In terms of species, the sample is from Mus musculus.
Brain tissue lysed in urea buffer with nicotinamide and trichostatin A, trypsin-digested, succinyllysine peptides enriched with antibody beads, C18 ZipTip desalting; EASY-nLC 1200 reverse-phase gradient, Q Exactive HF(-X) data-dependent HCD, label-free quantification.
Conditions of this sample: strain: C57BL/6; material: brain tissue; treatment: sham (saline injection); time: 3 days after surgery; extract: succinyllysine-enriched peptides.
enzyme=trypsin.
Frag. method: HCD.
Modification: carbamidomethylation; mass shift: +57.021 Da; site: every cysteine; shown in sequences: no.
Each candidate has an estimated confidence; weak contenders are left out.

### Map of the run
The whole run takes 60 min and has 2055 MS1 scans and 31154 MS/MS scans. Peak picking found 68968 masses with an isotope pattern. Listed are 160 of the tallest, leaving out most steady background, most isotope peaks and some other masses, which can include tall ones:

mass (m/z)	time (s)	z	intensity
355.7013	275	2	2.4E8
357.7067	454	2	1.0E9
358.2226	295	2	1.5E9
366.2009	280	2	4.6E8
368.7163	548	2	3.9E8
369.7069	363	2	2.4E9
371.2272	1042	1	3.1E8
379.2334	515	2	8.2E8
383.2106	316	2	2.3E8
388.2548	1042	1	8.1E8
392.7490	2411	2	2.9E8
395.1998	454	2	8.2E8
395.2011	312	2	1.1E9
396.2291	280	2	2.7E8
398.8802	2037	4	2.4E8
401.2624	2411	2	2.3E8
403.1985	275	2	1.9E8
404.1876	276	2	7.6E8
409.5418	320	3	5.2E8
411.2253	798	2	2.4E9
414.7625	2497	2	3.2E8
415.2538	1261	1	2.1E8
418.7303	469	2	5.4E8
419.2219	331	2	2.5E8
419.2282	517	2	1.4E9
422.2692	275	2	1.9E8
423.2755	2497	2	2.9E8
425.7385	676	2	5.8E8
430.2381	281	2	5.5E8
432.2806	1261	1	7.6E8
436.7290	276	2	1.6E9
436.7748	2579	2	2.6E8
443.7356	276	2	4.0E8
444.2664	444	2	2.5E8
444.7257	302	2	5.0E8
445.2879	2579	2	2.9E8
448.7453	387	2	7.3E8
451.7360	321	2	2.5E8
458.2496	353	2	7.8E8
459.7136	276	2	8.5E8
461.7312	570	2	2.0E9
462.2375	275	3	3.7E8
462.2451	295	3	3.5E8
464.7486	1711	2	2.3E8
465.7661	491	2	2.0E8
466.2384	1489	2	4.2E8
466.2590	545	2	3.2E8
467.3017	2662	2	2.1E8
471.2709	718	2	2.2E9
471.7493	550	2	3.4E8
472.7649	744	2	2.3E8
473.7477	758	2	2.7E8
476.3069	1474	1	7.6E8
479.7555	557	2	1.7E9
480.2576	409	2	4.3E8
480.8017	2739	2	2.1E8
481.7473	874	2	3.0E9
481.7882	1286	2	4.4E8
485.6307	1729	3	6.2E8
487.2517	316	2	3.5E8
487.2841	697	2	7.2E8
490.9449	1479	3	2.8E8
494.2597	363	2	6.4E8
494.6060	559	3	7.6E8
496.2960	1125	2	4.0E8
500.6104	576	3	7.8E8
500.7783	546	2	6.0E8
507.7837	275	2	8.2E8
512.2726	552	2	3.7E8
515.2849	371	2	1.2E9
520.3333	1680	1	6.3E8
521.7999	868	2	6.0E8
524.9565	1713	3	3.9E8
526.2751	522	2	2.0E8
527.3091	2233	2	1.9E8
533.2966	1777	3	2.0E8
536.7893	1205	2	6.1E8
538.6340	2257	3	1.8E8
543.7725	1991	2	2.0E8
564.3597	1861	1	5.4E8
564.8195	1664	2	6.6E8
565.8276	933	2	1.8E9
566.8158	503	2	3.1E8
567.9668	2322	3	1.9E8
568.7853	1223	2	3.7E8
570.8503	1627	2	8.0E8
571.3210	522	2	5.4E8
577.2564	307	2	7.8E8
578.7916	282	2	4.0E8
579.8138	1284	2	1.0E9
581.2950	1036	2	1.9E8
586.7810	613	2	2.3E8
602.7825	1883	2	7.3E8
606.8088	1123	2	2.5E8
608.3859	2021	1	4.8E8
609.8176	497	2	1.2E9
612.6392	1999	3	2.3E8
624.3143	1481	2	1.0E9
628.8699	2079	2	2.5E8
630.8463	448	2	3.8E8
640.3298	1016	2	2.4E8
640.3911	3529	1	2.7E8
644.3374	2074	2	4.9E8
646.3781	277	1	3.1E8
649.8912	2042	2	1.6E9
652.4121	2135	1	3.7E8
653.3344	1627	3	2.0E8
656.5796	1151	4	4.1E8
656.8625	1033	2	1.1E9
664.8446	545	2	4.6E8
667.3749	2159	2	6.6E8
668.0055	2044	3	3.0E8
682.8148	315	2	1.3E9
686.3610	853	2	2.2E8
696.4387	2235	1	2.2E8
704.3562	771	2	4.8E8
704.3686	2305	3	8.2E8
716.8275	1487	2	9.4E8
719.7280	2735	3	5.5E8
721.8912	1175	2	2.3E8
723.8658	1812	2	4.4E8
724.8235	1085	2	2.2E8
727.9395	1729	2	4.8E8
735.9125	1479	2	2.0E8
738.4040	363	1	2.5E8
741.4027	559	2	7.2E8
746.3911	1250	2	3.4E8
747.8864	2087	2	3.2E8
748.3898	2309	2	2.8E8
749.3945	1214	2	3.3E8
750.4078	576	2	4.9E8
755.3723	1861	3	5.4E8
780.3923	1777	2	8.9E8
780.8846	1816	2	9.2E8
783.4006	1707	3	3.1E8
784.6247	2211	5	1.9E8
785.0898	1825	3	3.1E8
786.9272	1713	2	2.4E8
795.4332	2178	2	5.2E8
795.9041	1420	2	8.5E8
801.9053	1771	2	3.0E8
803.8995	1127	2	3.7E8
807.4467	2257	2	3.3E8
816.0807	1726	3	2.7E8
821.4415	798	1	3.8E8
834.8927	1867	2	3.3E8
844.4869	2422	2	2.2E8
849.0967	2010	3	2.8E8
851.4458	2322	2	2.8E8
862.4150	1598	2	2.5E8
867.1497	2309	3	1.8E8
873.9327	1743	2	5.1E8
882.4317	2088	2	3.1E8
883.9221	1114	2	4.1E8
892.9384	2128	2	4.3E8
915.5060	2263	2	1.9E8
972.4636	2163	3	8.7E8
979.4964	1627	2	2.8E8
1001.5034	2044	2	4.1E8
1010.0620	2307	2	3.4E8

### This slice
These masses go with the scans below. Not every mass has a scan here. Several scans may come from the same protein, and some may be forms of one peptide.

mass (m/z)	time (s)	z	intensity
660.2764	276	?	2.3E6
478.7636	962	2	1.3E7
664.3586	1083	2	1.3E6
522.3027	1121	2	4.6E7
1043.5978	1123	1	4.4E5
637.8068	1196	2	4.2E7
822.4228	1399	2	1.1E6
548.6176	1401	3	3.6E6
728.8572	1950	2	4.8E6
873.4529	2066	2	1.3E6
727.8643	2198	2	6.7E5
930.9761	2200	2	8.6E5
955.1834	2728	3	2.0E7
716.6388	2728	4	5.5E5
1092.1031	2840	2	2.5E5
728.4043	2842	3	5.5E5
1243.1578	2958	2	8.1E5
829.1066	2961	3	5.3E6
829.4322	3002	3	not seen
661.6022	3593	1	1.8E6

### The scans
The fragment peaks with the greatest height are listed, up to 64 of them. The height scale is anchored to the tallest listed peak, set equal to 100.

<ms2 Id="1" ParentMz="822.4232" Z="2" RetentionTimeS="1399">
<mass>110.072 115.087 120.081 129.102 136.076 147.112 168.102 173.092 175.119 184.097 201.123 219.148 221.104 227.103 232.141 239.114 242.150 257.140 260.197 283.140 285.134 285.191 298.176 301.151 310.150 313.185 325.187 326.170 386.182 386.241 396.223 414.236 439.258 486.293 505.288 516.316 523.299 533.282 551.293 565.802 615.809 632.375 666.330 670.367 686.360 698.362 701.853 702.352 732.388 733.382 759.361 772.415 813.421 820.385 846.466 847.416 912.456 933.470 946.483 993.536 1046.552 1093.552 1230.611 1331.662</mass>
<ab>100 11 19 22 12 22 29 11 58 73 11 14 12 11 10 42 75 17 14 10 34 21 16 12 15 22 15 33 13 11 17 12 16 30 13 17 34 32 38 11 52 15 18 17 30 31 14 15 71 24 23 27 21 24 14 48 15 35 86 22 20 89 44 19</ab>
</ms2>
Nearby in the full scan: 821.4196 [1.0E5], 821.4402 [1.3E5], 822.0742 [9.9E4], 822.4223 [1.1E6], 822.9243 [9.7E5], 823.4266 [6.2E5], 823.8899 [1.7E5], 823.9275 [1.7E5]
Hits:
* AGIATHFVDSEK[Succinyl]LR (99%)
From: 3-hydroxyisobutyryl-CoA hydrolase, mitochondrial (Hibch, Q8QZS1)
Assigned peaks:
m/z 110.07: H immonium
m/z 120.08: F immonium
m/z 173.09: internal AT
m/z 175.12: y1
m/z 221.10: internal TH-H2O
m/z 239.11: internal TH
m/z 242.15: b3
m/z 257.14: internal HF-CO
m/z 285.13: internal HF
m/z 285.19: a4
m/z 310.15: internal ATH
m/z 313.19: b4
m/z 386.18: internal THF
m/z 386.24: a5
m/z 396.22: b5-H2O
m/z 414.24: b5
m/z 516.32: y3
m/z 523.30: a6
m/z 533.28: b6-H2O
m/z 551.29: b6
m/z 615.81: y9++
m/z 666.33: y10++
m/z 670.37: a7
m/z 698.36: b7
m/z 701.85: y11++
m/z 702.35: y11++ 13C
m/z 732.39: y5
m/z 813.42: precursor-H2O++
m/z 847.42: y6
m/z 912.46: b9
m/z 946.48: y7
m/z 1093.55: y8
m/z 1230.61: y9
m/z 1331.66: y10

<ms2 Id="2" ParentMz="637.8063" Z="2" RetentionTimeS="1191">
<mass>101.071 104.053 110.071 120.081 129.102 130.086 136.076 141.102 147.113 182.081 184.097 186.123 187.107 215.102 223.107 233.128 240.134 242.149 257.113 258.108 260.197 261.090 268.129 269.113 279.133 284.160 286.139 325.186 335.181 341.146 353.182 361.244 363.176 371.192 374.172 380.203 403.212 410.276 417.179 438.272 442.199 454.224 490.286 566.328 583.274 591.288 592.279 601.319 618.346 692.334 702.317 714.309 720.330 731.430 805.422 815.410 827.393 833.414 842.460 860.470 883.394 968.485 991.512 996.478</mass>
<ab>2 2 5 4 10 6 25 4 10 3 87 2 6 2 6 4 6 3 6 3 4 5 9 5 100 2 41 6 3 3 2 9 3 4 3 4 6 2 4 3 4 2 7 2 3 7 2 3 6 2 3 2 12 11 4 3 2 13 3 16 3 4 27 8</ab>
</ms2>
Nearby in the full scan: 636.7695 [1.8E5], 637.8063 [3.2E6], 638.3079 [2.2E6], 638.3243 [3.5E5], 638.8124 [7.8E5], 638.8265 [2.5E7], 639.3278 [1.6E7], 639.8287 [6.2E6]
Hits:
* AGPHK[Succinyl]EIYPY (90%)
From: Cytochrome c oxidase subunit 5A, mitochondrial (Cox5a, P12787)
Assigned peaks:
m/z 101.07: a2
m/z 110.07: H immonium
m/z 136.08: Y immonium
m/z 182.08: y1
m/z 279.13: y2
m/z 335.18: a4
m/z 363.18: b4
m/z 442.20: y3
m/z 591.29: b5
m/z 692.33: a6
m/z 702.32: b6-H2O
m/z 720.33: b6
m/z 805.42: a7
m/z 815.41: b7-H2O
m/z 833.41: b7
m/z 968.49: a8
m/z 996.48: b8

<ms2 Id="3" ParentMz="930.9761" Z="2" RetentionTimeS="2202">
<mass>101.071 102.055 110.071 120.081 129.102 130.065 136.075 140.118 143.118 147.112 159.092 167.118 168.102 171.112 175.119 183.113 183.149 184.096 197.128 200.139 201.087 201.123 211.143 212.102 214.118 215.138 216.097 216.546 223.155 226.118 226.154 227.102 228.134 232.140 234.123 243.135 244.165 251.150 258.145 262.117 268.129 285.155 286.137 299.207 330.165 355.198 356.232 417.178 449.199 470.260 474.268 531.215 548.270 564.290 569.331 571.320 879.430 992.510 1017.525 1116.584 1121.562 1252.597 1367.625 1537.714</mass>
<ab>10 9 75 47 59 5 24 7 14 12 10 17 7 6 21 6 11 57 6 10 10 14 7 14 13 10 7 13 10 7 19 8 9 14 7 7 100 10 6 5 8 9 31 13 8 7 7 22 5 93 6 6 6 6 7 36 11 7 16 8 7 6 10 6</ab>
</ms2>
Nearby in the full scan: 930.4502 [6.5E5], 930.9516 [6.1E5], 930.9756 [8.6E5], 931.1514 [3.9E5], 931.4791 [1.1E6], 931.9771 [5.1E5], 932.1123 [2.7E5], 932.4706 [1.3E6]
Hits:
* K[Succinyl]GMNTLVGYDLVPEPK (99%)
From: Cytochrome c oxidase subunit 5A, mitochondrial (Cox5a, P12787)
Assigned peaks:
m/z 102.06: E immonium
m/z 129.10: y1-H2O
m/z 136.08: Y immonium
m/z 147.11: y1
m/z 201.12: a1
m/z 226.15: y2-H2O
m/z 244.17: y2
m/z 258.15: a2
m/z 268.13: b2-H2O
m/z 286.14: b2
m/z 355.20: y3-H2O
m/z 417.18: b3
m/z 449.20: internal GYDL
m/z 470.26: y4
m/z 531.22: b4
m/z 569.33: y5
m/z 1017.53: y9
m/z 1116.58: y10

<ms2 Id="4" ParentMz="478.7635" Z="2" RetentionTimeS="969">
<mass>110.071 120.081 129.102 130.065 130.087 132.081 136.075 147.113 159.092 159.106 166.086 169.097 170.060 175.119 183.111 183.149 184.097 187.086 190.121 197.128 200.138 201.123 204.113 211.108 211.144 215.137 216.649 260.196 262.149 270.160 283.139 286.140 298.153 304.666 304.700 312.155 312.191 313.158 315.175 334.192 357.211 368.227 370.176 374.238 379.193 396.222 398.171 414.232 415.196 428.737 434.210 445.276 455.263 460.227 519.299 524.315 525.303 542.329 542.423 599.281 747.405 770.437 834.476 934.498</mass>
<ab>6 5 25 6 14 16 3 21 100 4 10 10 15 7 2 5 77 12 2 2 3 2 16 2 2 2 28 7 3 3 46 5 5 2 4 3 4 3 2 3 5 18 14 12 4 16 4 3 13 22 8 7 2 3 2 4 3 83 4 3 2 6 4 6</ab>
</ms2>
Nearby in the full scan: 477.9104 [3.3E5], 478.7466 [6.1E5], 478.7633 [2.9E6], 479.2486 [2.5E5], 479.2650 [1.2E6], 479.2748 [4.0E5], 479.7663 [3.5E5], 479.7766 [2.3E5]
Hits:
* WK[Succinyl]PANLK (99%)
From: 3-hydroxyisobutyryl-CoA hydrolase, mitochondrial (Hibch, Q8QZS1)
Assigned peaks:
m/z 129.10: y1-H2O
m/z 130.09: y1-NH3
m/z 147.11: y1
m/z 159.09: W immonium
m/z 169.10: internal PA
m/z 260.20: y2
m/z 283.14: b4-H2O++
m/z 357.21: y3-NH3
m/z 374.24: y3
m/z 396.22: internal PANL
m/z 398.17: b2-NH3
m/z 415.20: b2
m/z 445.28: y4
m/z 525.30: y5-NH3
m/z 542.33: y5
m/z 770.44: y6

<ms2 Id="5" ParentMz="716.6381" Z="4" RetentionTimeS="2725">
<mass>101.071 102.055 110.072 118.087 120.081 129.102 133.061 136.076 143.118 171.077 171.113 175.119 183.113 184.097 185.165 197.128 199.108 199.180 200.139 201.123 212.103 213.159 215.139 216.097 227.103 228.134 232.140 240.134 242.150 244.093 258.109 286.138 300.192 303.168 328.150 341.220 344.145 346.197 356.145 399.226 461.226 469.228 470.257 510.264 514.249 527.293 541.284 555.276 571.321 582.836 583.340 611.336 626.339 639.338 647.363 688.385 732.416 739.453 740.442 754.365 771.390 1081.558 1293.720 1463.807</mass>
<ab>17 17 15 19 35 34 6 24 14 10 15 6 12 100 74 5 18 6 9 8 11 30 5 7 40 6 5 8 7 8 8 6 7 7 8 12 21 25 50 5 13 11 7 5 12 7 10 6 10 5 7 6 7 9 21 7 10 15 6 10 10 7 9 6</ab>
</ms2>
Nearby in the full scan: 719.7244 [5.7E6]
Hits:
* VIQELRPTLNELGISTPEELGLDK[Succinyl]V (40%)
From: Cytochrome c oxidase subunit 5A, mitochondrial (Cox5a, P12787), if the peptide is right
Assigned peaks:
m/z 101.07: Q immonium
m/z 102.06: E immonium
m/z 118.09: y1
m/z 185.17: a2
m/z 213.16: b2
m/z 286.14: internal STP
m/z 328.15: internal TPE
m/z 341.22: b3
m/z 346.20: y2
m/z 356.15: internal PEE
m/z 399.23: internal ISTP
m/z 461.23: y3
m/z 469.23: internal PEEL
m/z 470.26: b4
m/z 514.25: internal GLDK[Succinyl]
m/z 527.29: internal QELR
m/z 541.28: y9-H2O++
m/z 555.28: internal PTLNE
m/z 582.84: b10++
m/z 583.34: b5
m/z 639.34: internal PEELGL
m/z 647.36: b11++
m/z 732.42: b13++
m/z 739.45: b6
m/z 1081.56: y9-H2O
m/z 1293.72: b11
m/z 1463.81: b13

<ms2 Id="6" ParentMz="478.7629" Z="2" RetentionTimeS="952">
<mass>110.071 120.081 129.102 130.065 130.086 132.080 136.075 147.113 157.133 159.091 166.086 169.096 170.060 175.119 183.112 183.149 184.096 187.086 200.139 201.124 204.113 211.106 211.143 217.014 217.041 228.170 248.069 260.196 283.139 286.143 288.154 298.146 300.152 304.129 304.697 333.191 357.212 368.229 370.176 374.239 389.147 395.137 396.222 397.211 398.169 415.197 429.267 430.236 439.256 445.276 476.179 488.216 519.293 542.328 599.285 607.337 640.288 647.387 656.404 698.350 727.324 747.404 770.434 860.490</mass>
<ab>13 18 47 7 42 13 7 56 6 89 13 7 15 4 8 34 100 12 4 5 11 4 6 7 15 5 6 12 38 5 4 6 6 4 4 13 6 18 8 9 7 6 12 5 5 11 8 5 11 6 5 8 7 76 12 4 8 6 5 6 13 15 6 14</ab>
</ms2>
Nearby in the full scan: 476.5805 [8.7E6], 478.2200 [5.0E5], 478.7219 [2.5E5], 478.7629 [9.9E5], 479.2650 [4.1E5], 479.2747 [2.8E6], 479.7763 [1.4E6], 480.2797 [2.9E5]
The same precursor as scan 4 and at about the same time. Recurring here: scan 4's b2, y1, y2, y3, y4, y5 and y6.
Hits:
* WK[Succinyl]PANLK (99%)
From: 3-hydroxyisobutyryl-CoA hydrolase, mitochondrial (Hibch, Q8QZS1)
Assigned peaks:
m/z 129.10: y1-H2O
m/z 130.09: y1-NH3
m/z 147.11: y1
m/z 159.09: W immonium
m/z 260.20: y2
m/z 283.14: b4-H2O++
m/z 357.21: y3-NH3
m/z 374.24: y3
m/z 396.22: internal PANL
m/z 397.21: internal K[Succinyl]PA
m/z 398.17: b2-NH3
m/z 415.20: b2
m/z 445.28: y4
m/z 542.33: y5
m/z 770.43: y6

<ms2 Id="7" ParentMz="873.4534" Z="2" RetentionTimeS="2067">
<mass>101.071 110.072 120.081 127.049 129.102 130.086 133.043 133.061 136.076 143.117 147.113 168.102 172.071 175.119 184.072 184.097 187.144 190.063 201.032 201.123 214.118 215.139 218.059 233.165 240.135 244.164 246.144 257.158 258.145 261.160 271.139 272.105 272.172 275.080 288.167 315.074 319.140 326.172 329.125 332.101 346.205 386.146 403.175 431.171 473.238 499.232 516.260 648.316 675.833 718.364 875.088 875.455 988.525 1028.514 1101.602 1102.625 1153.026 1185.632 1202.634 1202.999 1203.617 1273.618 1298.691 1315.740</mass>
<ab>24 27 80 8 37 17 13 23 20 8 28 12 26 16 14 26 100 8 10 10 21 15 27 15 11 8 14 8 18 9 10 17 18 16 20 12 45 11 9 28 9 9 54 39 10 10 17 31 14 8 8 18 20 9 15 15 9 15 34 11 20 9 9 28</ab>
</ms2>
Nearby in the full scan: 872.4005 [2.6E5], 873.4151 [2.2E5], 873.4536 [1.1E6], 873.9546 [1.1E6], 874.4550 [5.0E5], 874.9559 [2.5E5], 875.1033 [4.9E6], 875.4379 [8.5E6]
Hits:
* GCGGVITLNRPK[Succinyl]FLN (90%)
From: 3-hydroxyisobutyryl-CoA hydrolase, mitochondrial (Hibch, Q8QZS1)
Assigned peaks:
m/z 120.08: F immonium
m/z 133.04: C(cam) immonium
m/z 133.06: y1
m/z 190.06: a2
m/z 214.12: internal GGV
m/z 218.06: b2
m/z 246.14: y2
m/z 275.08: b3
m/z 332.10: b4
m/z 403.18: a5
m/z 431.17: b5
m/z 473.24: internal PK[Succinyl]F
m/z 718.36: y5
m/z 988.53: y7
m/z 1028.51: b10
m/z 1101.60: y8
m/z 1185.63: y9-NH3
m/z 1202.63: y9
m/z 1298.69: y10-NH3
m/z 1315.74: y10

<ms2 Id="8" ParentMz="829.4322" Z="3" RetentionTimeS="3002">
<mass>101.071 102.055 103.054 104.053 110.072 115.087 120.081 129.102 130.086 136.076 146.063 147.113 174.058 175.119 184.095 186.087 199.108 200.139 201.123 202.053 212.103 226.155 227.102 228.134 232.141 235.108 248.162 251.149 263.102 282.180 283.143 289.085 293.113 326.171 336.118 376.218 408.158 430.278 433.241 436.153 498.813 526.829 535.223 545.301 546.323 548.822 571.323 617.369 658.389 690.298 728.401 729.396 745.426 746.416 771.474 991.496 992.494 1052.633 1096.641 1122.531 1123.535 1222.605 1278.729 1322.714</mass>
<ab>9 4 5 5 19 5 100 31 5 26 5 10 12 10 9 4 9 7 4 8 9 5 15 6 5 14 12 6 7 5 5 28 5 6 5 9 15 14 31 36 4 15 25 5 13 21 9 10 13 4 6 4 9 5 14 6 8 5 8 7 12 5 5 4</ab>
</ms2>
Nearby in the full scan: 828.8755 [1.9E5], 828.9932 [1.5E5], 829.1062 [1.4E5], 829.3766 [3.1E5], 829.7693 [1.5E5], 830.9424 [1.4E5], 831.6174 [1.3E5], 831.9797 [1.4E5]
Hits:
* GMN[Deamidated]TLVGYDLVPEPK[Succinyl]IIDAALR (40%)
From: Cytochrome c oxidase subunit 5A, mitochondrial (Cox5a, P12787), if the peptide is right
Assigned peaks:
m/z 102.06: E immonium
m/z 104.05: M immonium
m/z 136.08: Y immonium
m/z 175.12: y1
m/z 430.28: y4
m/z 545.30: y5
m/z 548.82: y9++
m/z 658.39: y6
m/z 728.40: y19+++
m/z 771.47: y7
m/z 1096.64: y9

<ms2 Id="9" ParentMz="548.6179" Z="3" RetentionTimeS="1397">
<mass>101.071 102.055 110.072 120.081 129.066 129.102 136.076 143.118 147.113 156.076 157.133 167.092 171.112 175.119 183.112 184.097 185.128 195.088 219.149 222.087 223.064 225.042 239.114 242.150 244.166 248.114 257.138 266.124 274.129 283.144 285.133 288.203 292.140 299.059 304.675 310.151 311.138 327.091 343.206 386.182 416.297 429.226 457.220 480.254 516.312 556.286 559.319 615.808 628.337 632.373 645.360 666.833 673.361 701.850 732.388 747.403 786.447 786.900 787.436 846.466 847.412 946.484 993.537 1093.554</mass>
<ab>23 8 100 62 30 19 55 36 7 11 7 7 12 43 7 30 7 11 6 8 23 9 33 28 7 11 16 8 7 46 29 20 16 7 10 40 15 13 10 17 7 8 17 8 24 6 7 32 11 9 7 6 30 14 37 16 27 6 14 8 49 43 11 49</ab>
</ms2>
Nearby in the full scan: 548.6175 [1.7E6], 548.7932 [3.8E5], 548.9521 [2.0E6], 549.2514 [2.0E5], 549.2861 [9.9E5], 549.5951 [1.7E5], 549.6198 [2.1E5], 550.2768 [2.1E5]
The same neutral mass as scan 1, in a different charge state and at about the same time. The peaks in common include scan 1's y1, y3, y5, y6, y7, y8, y9++ and y11++.
Hits:
* AGIATHFVDSEK[Succinyl]LR (99%)
From: 3-hydroxyisobutyryl-CoA hydrolase, mitochondrial (Hibch, Q8QZS1)
Assigned peaks:
m/z 101.07: a2
m/z 102.06: E immonium
m/z 110.07: H immonium
m/z 120.08: F immonium
m/z 129.07: b2
m/z 143.12: internal GI-CO
m/z 157.13: internal IA-CO
m/z 171.11: internal GI
m/z 175.12: y1
m/z 185.13: internal IA
m/z 239.11: internal TH
m/z 242.15: b3
m/z 257.14: internal HF-CO
m/z 285.13: internal HF
m/z 288.20: y2
m/z 292.14: internal ATH-H2O
m/z 310.15: internal ATH
m/z 386.18: internal THF
m/z 457.22: internal ATHF
m/z 516.31: y3
m/z 615.81: y9++
m/z 628.34: y4-NH3
m/z 645.36: y4
m/z 701.85: y11++
m/z 732.39: y5
m/z 786.90: y13++
m/z 847.41: y6
m/z 946.48: y7
m/z 1093.55: y8

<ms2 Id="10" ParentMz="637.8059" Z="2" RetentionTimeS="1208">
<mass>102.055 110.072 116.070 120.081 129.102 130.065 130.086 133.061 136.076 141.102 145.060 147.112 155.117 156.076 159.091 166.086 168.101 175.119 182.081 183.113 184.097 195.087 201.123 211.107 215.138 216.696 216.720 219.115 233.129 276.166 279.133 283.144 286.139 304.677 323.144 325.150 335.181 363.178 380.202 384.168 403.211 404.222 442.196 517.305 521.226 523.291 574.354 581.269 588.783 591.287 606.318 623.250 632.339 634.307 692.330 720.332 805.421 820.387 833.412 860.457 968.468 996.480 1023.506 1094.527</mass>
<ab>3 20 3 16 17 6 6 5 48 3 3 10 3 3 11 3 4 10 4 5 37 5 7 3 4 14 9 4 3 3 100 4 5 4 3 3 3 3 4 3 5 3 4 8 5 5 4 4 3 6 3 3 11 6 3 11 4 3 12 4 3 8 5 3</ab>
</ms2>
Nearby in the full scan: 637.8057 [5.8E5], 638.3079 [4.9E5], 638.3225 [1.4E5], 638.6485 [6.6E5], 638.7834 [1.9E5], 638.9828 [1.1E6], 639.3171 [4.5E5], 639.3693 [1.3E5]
Same precursor as scan 2 and at about the same time. The peaks in common include that scan's b4, b5, b6, b7, b8, y1, y2 and y3.
Hits:
* AGPHK[Succinyl]EIYPY (90%)
From: Cytochrome c oxidase subunit 5A, mitochondrial (Cox5a, P12787)
Assigned peaks:
m/z 102.06: E immonium
m/z 110.07: H immonium
m/z 136.08: Y immonium
m/z 182.08: y1
m/z 279.13: y2
m/z 335.18: a4
m/z 363.18: b4
m/z 442.20: y3
m/z 591.29: b5
m/z 634.31: internal K[Succinyl]EIY
m/z 720.33: b6
m/z 805.42: a7
m/z 833.41: b7
m/z 996.48: b8

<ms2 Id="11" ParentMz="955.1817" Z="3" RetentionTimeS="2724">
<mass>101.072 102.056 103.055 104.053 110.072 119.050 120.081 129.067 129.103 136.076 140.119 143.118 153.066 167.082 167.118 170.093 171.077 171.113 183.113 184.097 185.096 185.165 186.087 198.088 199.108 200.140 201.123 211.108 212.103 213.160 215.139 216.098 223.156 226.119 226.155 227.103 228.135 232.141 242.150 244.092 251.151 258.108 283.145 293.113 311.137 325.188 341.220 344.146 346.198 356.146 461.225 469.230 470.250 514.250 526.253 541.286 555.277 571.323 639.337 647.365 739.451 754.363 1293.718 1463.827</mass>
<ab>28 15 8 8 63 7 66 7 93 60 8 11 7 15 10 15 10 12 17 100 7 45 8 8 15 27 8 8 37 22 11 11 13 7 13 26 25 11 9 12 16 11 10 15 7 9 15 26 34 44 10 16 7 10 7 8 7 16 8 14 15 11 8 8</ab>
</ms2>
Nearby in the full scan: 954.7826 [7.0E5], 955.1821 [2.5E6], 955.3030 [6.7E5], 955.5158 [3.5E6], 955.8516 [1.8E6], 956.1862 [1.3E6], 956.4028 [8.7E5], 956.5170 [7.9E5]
Hits:
* VIQELRPTLNELGISTPEELGLDK[Succinyl]V (40%)
From: Cytochrome c oxidase subunit 5A, mitochondrial (Cox5a, P12787), if the peptide is right
Assigned peaks:
m/z 101.07: Q immonium
m/z 102.06: E immonium
m/z 185.17: a2
m/z 213.16: b2
m/z 341.22: b3
m/z 346.20: y2
m/z 461.23: y3
m/z 647.37: b11++
m/z 739.45: b6
m/z 1293.72: b11
m/z 1463.83: b13

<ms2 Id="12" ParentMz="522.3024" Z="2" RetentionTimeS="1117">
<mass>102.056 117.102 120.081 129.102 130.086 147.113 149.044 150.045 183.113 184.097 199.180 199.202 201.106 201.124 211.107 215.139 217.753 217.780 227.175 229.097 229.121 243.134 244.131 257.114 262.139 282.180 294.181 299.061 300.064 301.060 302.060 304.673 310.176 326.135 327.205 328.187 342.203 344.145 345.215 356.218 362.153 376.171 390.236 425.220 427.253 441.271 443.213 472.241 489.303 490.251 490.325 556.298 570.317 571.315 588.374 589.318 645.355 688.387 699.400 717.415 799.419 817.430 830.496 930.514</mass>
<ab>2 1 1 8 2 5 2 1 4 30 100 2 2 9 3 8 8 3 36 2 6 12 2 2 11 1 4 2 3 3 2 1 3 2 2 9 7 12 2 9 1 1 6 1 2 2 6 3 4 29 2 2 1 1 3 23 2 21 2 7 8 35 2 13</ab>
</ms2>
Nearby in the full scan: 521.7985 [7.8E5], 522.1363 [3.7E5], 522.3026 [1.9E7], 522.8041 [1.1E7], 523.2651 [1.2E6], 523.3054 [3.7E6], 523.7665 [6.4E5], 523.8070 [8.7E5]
Hits:
* ILEVVK[Succinyl]DK (99%)
From: Cytochrome c oxidase subunit 5A, mitochondrial (Cox5a, P12787)
Assigned peaks:
m/z 102.06: E immonium
m/z 129.10: y1-H2O
m/z 130.09: y1-NH3
m/z 147.11: y1
m/z 199.18: a2
m/z 201.12: internal EV-CO
m/z 211.11: internal EV-H2O
m/z 215.14: internal LE-CO
m/z 227.18: b2
m/z 229.12: internal EV
m/z 243.13: internal LE
m/z 244.13: y2-H2O
m/z 262.14: y2
m/z 328.19: internal VK[Succinyl]
m/z 342.20: internal LEV
m/z 344.15: internal K[Succinyl]D
m/z 356.22: b3
m/z 427.25: internal VVK[Succinyl]
m/z 441.27: internal LEVV
m/z 443.21: internal VK[Succinyl]D
m/z 472.24: y3-H2O
m/z 490.25: y3
m/z 556.30: internal EVVK[Succinyl]
m/z 589.32: y4
m/z 688.39: y5
m/z 799.42: y6-H2O
m/z 817.43: y6
m/z 930.51: y7

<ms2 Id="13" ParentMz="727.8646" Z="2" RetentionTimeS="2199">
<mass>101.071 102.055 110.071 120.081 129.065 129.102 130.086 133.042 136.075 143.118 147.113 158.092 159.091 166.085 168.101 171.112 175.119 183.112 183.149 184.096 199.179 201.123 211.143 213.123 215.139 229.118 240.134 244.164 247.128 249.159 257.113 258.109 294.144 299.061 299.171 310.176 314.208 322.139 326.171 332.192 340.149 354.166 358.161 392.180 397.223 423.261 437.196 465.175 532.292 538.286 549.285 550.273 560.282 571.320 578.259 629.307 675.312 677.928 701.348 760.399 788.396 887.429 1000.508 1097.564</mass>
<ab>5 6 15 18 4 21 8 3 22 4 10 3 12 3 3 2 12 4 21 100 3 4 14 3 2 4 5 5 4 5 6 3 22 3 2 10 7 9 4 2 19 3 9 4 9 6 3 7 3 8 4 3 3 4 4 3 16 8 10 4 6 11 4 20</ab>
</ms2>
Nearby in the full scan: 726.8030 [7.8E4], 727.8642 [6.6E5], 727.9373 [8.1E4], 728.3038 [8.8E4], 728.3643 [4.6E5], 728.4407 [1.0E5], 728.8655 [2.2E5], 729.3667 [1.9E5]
Hits:
* EK[Succinyl]PLWYDIYK (99%)
From: Small ribosomal subunit protein mS23 (Mrps23, Q8VE22)
Assigned peaks:
m/z 102.06: a1
m/z 129.10: y1-H2O
m/z 130.09: y1-NH3
m/z 136.08: Y immonium
m/z 147.11: y1
m/z 159.09: W immonium
m/z 310.18: y2
m/z 340.15: b2-H2O
m/z 358.16: b2
m/z 392.18: internal YDI
m/z 397.22: internal PLW
m/z 423.26: y3
m/z 465.18: internal WYD
m/z 538.29: y4
m/z 549.29: y8++
m/z 560.28: internal PLWY
m/z 578.26: internal LWYD
m/z 675.31: internal PLWYD
m/z 701.35: y5
m/z 788.40: internal PLWYDI
m/z 887.43: y6
m/z 1000.51: y7
m/z 1097.56: y8

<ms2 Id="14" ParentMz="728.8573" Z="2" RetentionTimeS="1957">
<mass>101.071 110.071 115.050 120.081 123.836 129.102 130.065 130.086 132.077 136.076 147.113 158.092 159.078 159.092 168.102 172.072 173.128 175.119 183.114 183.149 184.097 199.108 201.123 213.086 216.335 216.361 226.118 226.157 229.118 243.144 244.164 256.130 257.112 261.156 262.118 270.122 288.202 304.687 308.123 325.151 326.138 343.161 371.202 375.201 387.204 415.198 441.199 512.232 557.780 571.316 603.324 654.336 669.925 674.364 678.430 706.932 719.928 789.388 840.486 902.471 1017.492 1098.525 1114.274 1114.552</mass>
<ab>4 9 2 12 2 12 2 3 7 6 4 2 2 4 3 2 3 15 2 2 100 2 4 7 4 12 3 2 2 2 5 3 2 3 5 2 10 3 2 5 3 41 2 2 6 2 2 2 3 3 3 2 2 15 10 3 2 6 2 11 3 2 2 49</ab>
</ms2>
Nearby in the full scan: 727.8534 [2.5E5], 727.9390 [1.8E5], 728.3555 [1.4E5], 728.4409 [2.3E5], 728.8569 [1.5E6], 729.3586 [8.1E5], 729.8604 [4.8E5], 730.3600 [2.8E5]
Hits:
* NK[Succinyl]PDIDAWELR (90%)
From: Cytochrome c oxidase subunit 5A, mitochondrial (Cox5a, P12787)
Assigned peaks:
m/z 158.09: y1-NH3
m/z 159.09: W immonium
m/z 175.12: y1
m/z 288.20: y2
m/z 325.15: b2-H2O
m/z 326.14: b2-NH3
m/z 343.16: b2
m/z 441.20: internal K[Succinyl]PD
m/z 512.23: internal PDIDA
m/z 557.78: y9++
m/z 603.32: y4
m/z 674.36: y5
m/z 789.39: y6
m/z 902.47: y7
m/z 1017.49: y8
m/z 1114.55: y9

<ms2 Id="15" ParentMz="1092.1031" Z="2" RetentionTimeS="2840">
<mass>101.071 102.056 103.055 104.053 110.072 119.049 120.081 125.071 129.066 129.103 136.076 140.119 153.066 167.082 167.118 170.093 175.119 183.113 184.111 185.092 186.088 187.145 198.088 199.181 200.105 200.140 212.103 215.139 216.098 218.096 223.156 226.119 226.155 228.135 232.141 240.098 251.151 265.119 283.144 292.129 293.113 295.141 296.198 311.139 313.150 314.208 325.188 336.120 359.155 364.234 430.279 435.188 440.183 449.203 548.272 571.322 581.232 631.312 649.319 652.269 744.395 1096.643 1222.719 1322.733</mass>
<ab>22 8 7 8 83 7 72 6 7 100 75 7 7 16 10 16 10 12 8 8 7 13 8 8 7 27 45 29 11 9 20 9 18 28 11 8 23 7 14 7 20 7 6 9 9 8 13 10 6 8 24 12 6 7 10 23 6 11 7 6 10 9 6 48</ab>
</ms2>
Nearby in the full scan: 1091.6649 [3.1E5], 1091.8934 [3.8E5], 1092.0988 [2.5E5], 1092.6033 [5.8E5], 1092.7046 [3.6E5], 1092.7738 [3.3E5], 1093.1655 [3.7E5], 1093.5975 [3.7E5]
Hits:
* TLVGYDLVPEPK[Succinyl]IIDAALR (40%)
From: Cytochrome c oxidase subunit 5A, mitochondrial (Cox5a, P12787), if the peptide is right
Assigned peaks:
m/z 102.06: E immonium
m/z 136.08: Y immonium
m/z 175.12: y1
m/z 187.15: a2
m/z 215.14: b2
m/z 296.20: b3-H2O
m/z 314.21: b3
m/z 336.12: internal GYD
m/z 430.28: y4
m/z 435.19: internal VGYD
m/z 449.20: internal GYDL
m/z 631.31: b6-H2O
m/z 649.32: b6
m/z 744.40: b7-H2O
m/z 1096.64: y9
m/z 1322.73: y11

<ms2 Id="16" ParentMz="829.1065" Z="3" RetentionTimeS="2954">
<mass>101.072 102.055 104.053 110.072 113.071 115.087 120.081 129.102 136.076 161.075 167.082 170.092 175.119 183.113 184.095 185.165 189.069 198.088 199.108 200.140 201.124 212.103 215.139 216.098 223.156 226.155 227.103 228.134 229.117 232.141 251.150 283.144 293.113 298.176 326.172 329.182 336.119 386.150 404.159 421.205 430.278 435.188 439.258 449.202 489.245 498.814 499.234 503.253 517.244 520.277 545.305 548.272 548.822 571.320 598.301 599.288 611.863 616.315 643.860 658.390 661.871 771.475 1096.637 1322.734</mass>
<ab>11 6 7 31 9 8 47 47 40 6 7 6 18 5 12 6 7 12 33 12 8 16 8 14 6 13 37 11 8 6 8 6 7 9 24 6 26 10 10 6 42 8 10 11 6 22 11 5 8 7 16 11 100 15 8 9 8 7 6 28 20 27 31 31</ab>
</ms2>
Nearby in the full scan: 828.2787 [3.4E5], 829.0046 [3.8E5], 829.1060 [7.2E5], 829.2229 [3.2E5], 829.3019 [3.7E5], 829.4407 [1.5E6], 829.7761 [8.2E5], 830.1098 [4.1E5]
Hits:
* GMNTLVGYDLVPEPK[Succinyl]IIDAALR (99%)
From: Cytochrome c oxidase subunit 5A, mitochondrial (Cox5a, P12787)
Assigned peaks:
m/z 102.06: E immonium
m/z 104.05: M immonium
m/z 136.08: Y immonium
m/z 161.08: a2
m/z 175.12: y1
m/z 189.07: b2
m/z 198.09: internal NT-H2O
m/z 199.11: internal PE-CO
m/z 201.12: internal DL-CO
m/z 215.14: internal TL
m/z 216.10: internal NT
m/z 227.10: internal PE
m/z 229.12: internal DL
m/z 298.18: internal PK[Succinyl]-CO
m/z 326.17: internal PK[Succinyl]
m/z 329.18: internal NTL
m/z 336.12: internal GYD
m/z 386.15: b4-H2O
m/z 404.16: b4
m/z 430.28: y4
m/z 435.19: internal VGYD
m/z 439.26: internal PK[Succinyl]I
m/z 449.20: internal GYDL
m/z 499.23: b5-H2O
m/z 517.24: b5
m/z 545.31: y5
m/z 548.82: y9++
m/z 598.30: b6-H2O
m/z 599.29: b6-NH3
m/z 616.32: b6
m/z 658.39: y6
m/z 661.87: y11++
m/z 771.48: y7
m/z 1096.64: y9
m/z 1322.73: y11

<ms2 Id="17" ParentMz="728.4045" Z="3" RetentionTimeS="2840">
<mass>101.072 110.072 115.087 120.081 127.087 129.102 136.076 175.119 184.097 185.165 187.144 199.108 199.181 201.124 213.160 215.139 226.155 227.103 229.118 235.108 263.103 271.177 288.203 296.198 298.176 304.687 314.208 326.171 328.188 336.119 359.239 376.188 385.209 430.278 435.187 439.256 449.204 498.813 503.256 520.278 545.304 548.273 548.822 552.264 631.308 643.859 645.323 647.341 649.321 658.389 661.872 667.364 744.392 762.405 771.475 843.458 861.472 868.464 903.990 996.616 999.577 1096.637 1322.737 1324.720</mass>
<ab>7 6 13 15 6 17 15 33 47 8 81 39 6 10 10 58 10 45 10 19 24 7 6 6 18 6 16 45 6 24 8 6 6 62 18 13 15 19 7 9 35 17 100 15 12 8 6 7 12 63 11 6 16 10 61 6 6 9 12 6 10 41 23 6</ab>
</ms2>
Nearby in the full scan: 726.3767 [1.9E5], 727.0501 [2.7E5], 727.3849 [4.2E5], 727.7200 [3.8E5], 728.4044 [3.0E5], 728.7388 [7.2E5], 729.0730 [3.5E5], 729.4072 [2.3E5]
Relative to scan 16, the neutral mass is about 302.11 Da lighter. Recurring here: scan 16's y4, y5, y6, y7, y9, y9++, y11 and y11++. Moved by the same mass: scan 16's b5 to 215.14 (b2 here), b6 to 314.21 (b3 here).
Hits:
* TLVGYDLVPEPK[Succinyl]IIDAALR (90%)
From: Cytochrome c oxidase subunit 5A, mitochondrial (Cox5a, P12787)
Assigned peaks:
m/z 136.08: Y immonium
m/z 175.12: y1
m/z 185.17: internal LV-CO
m/z 187.14: a2
m/z 199.11: internal PE-CO
m/z 201.12: internal DL-CO
m/z 213.16: internal LV
m/z 215.14: b2
m/z 227.10: internal PE
m/z 229.12: internal DL
m/z 271.18: y2-NH3
m/z 288.20: y2
m/z 296.20: b3-H2O
m/z 298.18: internal PK[Succinyl]-CO
m/z 314.21: b3
m/z 326.17: internal PK[Succinyl]
m/z 328.19: internal DLV
m/z 336.12: internal GYD
m/z 359.24: y3
m/z 430.28: y4
m/z 435.19: internal VGYD
m/z 439.26: internal PK[Succinyl]I
m/z 449.20: internal GYDL
m/z 545.30: y5
m/z 548.82: y9++
m/z 552.26: internal PEPK[Succinyl]
m/z 631.31: b6-H2O
m/z 649.32: b6
m/z 658.39: y6
m/z 661.87: y11++
m/z 667.36: internal PK[Succinyl]IID
m/z 744.39: b7-H2O
m/z 762.41: b7
m/z 771.48: y7
m/z 843.46: b8-H2O
m/z 861.47: b8
m/z 868.46: b15-H2O++
m/z 999.58: y8
m/z 1096.64: y9
m/z 1322.74: y11

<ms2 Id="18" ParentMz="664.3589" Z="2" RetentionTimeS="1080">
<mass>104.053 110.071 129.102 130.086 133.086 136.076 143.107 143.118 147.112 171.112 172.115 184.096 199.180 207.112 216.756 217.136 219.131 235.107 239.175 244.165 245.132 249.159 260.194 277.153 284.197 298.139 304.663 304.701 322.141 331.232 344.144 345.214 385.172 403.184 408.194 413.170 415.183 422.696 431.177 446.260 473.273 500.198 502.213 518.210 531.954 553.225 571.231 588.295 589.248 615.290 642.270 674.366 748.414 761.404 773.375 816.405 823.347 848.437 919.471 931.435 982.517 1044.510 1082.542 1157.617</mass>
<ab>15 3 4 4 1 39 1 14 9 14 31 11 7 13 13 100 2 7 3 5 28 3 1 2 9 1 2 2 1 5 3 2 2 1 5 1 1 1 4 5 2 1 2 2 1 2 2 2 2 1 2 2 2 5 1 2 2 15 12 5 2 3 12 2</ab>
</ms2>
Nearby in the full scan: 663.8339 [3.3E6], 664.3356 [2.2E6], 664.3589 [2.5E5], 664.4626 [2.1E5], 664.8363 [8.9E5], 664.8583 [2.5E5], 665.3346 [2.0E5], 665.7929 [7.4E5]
Hits:
* AVLIDK[Succinyl]DQTPK (99%)
From: 3-hydroxyisobutyryl-CoA hydrolase, mitochondrial (Hibch, Q8QZS1)
Assigned peaks:
m/z 129.10: y1-H2O
m/z 130.09: y1-NH3
m/z 143.12: a2
m/z 147.11: y1
m/z 171.11: b2
m/z 244.17: y2
m/z 284.20: b3
m/z 345.21: y3
m/z 473.27: y4
m/z 588.30: y5
m/z 816.41: y6
m/z 931.44: y7
m/z 1044.51: y8
m/z 1157.62: y9

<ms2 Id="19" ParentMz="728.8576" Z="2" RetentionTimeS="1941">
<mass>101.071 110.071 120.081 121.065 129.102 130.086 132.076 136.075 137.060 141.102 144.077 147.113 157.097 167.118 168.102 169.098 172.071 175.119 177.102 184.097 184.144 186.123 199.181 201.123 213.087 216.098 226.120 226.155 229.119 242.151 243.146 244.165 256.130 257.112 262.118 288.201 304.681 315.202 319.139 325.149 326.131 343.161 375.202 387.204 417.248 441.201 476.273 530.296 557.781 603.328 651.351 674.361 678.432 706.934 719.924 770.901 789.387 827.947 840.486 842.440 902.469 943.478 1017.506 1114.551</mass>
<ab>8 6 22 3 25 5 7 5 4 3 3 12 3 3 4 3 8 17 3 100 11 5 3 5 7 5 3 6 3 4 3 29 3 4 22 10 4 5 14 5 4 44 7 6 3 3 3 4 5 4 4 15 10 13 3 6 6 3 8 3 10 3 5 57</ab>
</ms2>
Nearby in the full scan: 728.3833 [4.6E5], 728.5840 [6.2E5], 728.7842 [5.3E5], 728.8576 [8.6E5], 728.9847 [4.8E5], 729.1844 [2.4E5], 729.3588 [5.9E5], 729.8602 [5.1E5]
Same precursor as scan 14 and at about the same time. The peaks in common include that scan's y2, y4, y5, y6, y7, y8, y9 and y9++.
Hits:
* NK[Succinyl]PDIDAWELR (90%)
From: Cytochrome c oxidase subunit 5A, mitochondrial (Cox5a, P12787)
Assigned peaks:
m/z 175.12: y1
m/z 288.20: y2
m/z 325.15: b2-H2O
m/z 326.13: b2-NH3
m/z 343.16: b2
m/z 417.25: y3
m/z 557.78: y9++
m/z 603.33: y4
m/z 674.36: y5
m/z 789.39: y6
m/z 902.47: y7
m/z 1017.51: y8
m/z 1114.55: y9

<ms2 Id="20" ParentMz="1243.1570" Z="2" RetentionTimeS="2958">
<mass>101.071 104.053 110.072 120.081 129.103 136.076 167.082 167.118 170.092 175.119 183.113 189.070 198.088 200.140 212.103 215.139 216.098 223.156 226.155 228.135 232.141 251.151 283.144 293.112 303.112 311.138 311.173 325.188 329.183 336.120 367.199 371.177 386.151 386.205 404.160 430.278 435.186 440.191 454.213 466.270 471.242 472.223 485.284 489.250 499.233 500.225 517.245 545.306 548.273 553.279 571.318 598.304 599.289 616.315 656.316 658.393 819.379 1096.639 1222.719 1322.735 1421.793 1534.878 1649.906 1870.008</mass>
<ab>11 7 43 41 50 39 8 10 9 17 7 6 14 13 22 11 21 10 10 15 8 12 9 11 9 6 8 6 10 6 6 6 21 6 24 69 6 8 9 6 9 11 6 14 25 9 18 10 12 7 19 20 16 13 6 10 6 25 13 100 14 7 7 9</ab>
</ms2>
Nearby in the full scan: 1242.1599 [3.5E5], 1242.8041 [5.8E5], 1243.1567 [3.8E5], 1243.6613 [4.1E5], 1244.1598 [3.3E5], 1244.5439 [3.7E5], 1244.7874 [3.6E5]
The same neutral mass as scan 16, at another charge and at about the same time. Recurring here: that scan's b5, b6, y1, y4, y5, y6, y9 and y11.
Hits:
* GMNTLVGYDLVPEPK[Succinyl]IIDAALR (99%)
From: Cytochrome c oxidase subunit 5A, mitochondrial (Cox5a, P12787)
Assigned peaks:
m/z 104.05: M immonium
m/z 136.08: Y immonium
m/z 175.12: y1
m/z 189.07: b2
m/z 198.09: internal NT-H2O
m/z 215.14: internal TL
m/z 216.10: internal NT
m/z 303.11: b3
m/z 311.17: internal NTL-H2O
m/z 329.18: internal NTL
m/z 336.12: internal GYD
m/z 386.15: b4-H2O
m/z 404.16: b4
m/z 430.28: y4
m/z 435.19: internal VGYD
m/z 489.25: a5
m/z 499.23: b5-H2O
m/z 500.23: b5-NH3
m/z 517.25: b5
m/z 545.31: y5
m/z 598.30: b6-H2O
m/z 599.29: b6-NH3
m/z 616.32: b6
m/z 656.32: b7-NH3
m/z 658.39: y6
m/z 819.38: b8-NH3
m/z 1096.64: y9
m/z 1322.74: y11
m/z 1421.79: y12
m/z 1534.88: y13
m/z 1649.91: y14
m/z 1870.01: y16

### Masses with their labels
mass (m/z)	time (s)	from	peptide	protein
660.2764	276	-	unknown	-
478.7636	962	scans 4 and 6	WK[Succinyl]PANLK	Hibch
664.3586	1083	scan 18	AVLIDK[Succinyl]DQTPK	Hibch
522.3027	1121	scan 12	ILEVVK[Succinyl]DK	Cox5a
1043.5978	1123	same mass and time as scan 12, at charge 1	ILEVVK[Succinyl]DK	Cox5a
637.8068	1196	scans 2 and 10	AGPHK[Succinyl]EIYPY	Cox5a
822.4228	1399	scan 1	AGIATHFVDSEK[Succinyl]LR	Hibch
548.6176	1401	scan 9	AGIATHFVDSEK[Succinyl]LR	Hibch
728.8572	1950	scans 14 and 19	NK[Succinyl]PDIDAWELR	Cox5a
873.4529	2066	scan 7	GCGGVITLNRPK[Succinyl]FLN	Hibch
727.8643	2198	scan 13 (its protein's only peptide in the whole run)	EK[Succinyl]PLWYDIYK	Mrps23 (rests on one peptide)
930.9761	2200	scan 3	K[Succinyl]GMNTLVGYDLVPEPK	Cox5a
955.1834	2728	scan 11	VIQELRPTLNELGISTPEELGLDK[Succinyl]V (only a guess)	Cox5a, if the peptide is right
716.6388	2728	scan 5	VIQELRPTLNELGISTPEELGLDK[Succinyl]V (only a guess)	Cox5a, if the peptide is right
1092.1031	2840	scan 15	TLVGYDLVPEPK[Succinyl]IIDAALR (only a guess)	Cox5a, if the peptide is right
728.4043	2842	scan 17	TLVGYDLVPEPK[Succinyl]IIDAALR	Cox5a
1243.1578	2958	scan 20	GMNTLVGYDLVPEPK[Succinyl]IIDAALR	Cox5a
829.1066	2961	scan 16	GMNTLVGYDLVPEPK[Succinyl]IIDAALR	Cox5a
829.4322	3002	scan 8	GMN[Deamidated]TLVGYDLVPEPK[Succinyl]IIDAALR (only a guess)	Cox5a, if the peptide is right
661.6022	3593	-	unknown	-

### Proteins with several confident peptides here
- Scans 1, 4, 6, 7, 9 and 18: 4 peptides of 3-hydroxyisobutyryl-CoA hydrolase, mitochondrial (Hibch, Q8QZS1). These scans cover residues 43-57, 209-222 and 347-364 of its 385 residues.
- Scans 2, 3, 10, 12, 14, 16, 17, 19 and 20: 6 peptides of Cytochrome c oxidase subunit 5A, mitochondrial (Cox5a, P12787). These scans cover residues 57-90 and 104-121 of its 146 residues. Scans 5, 8, 11 and 15 may belong here too.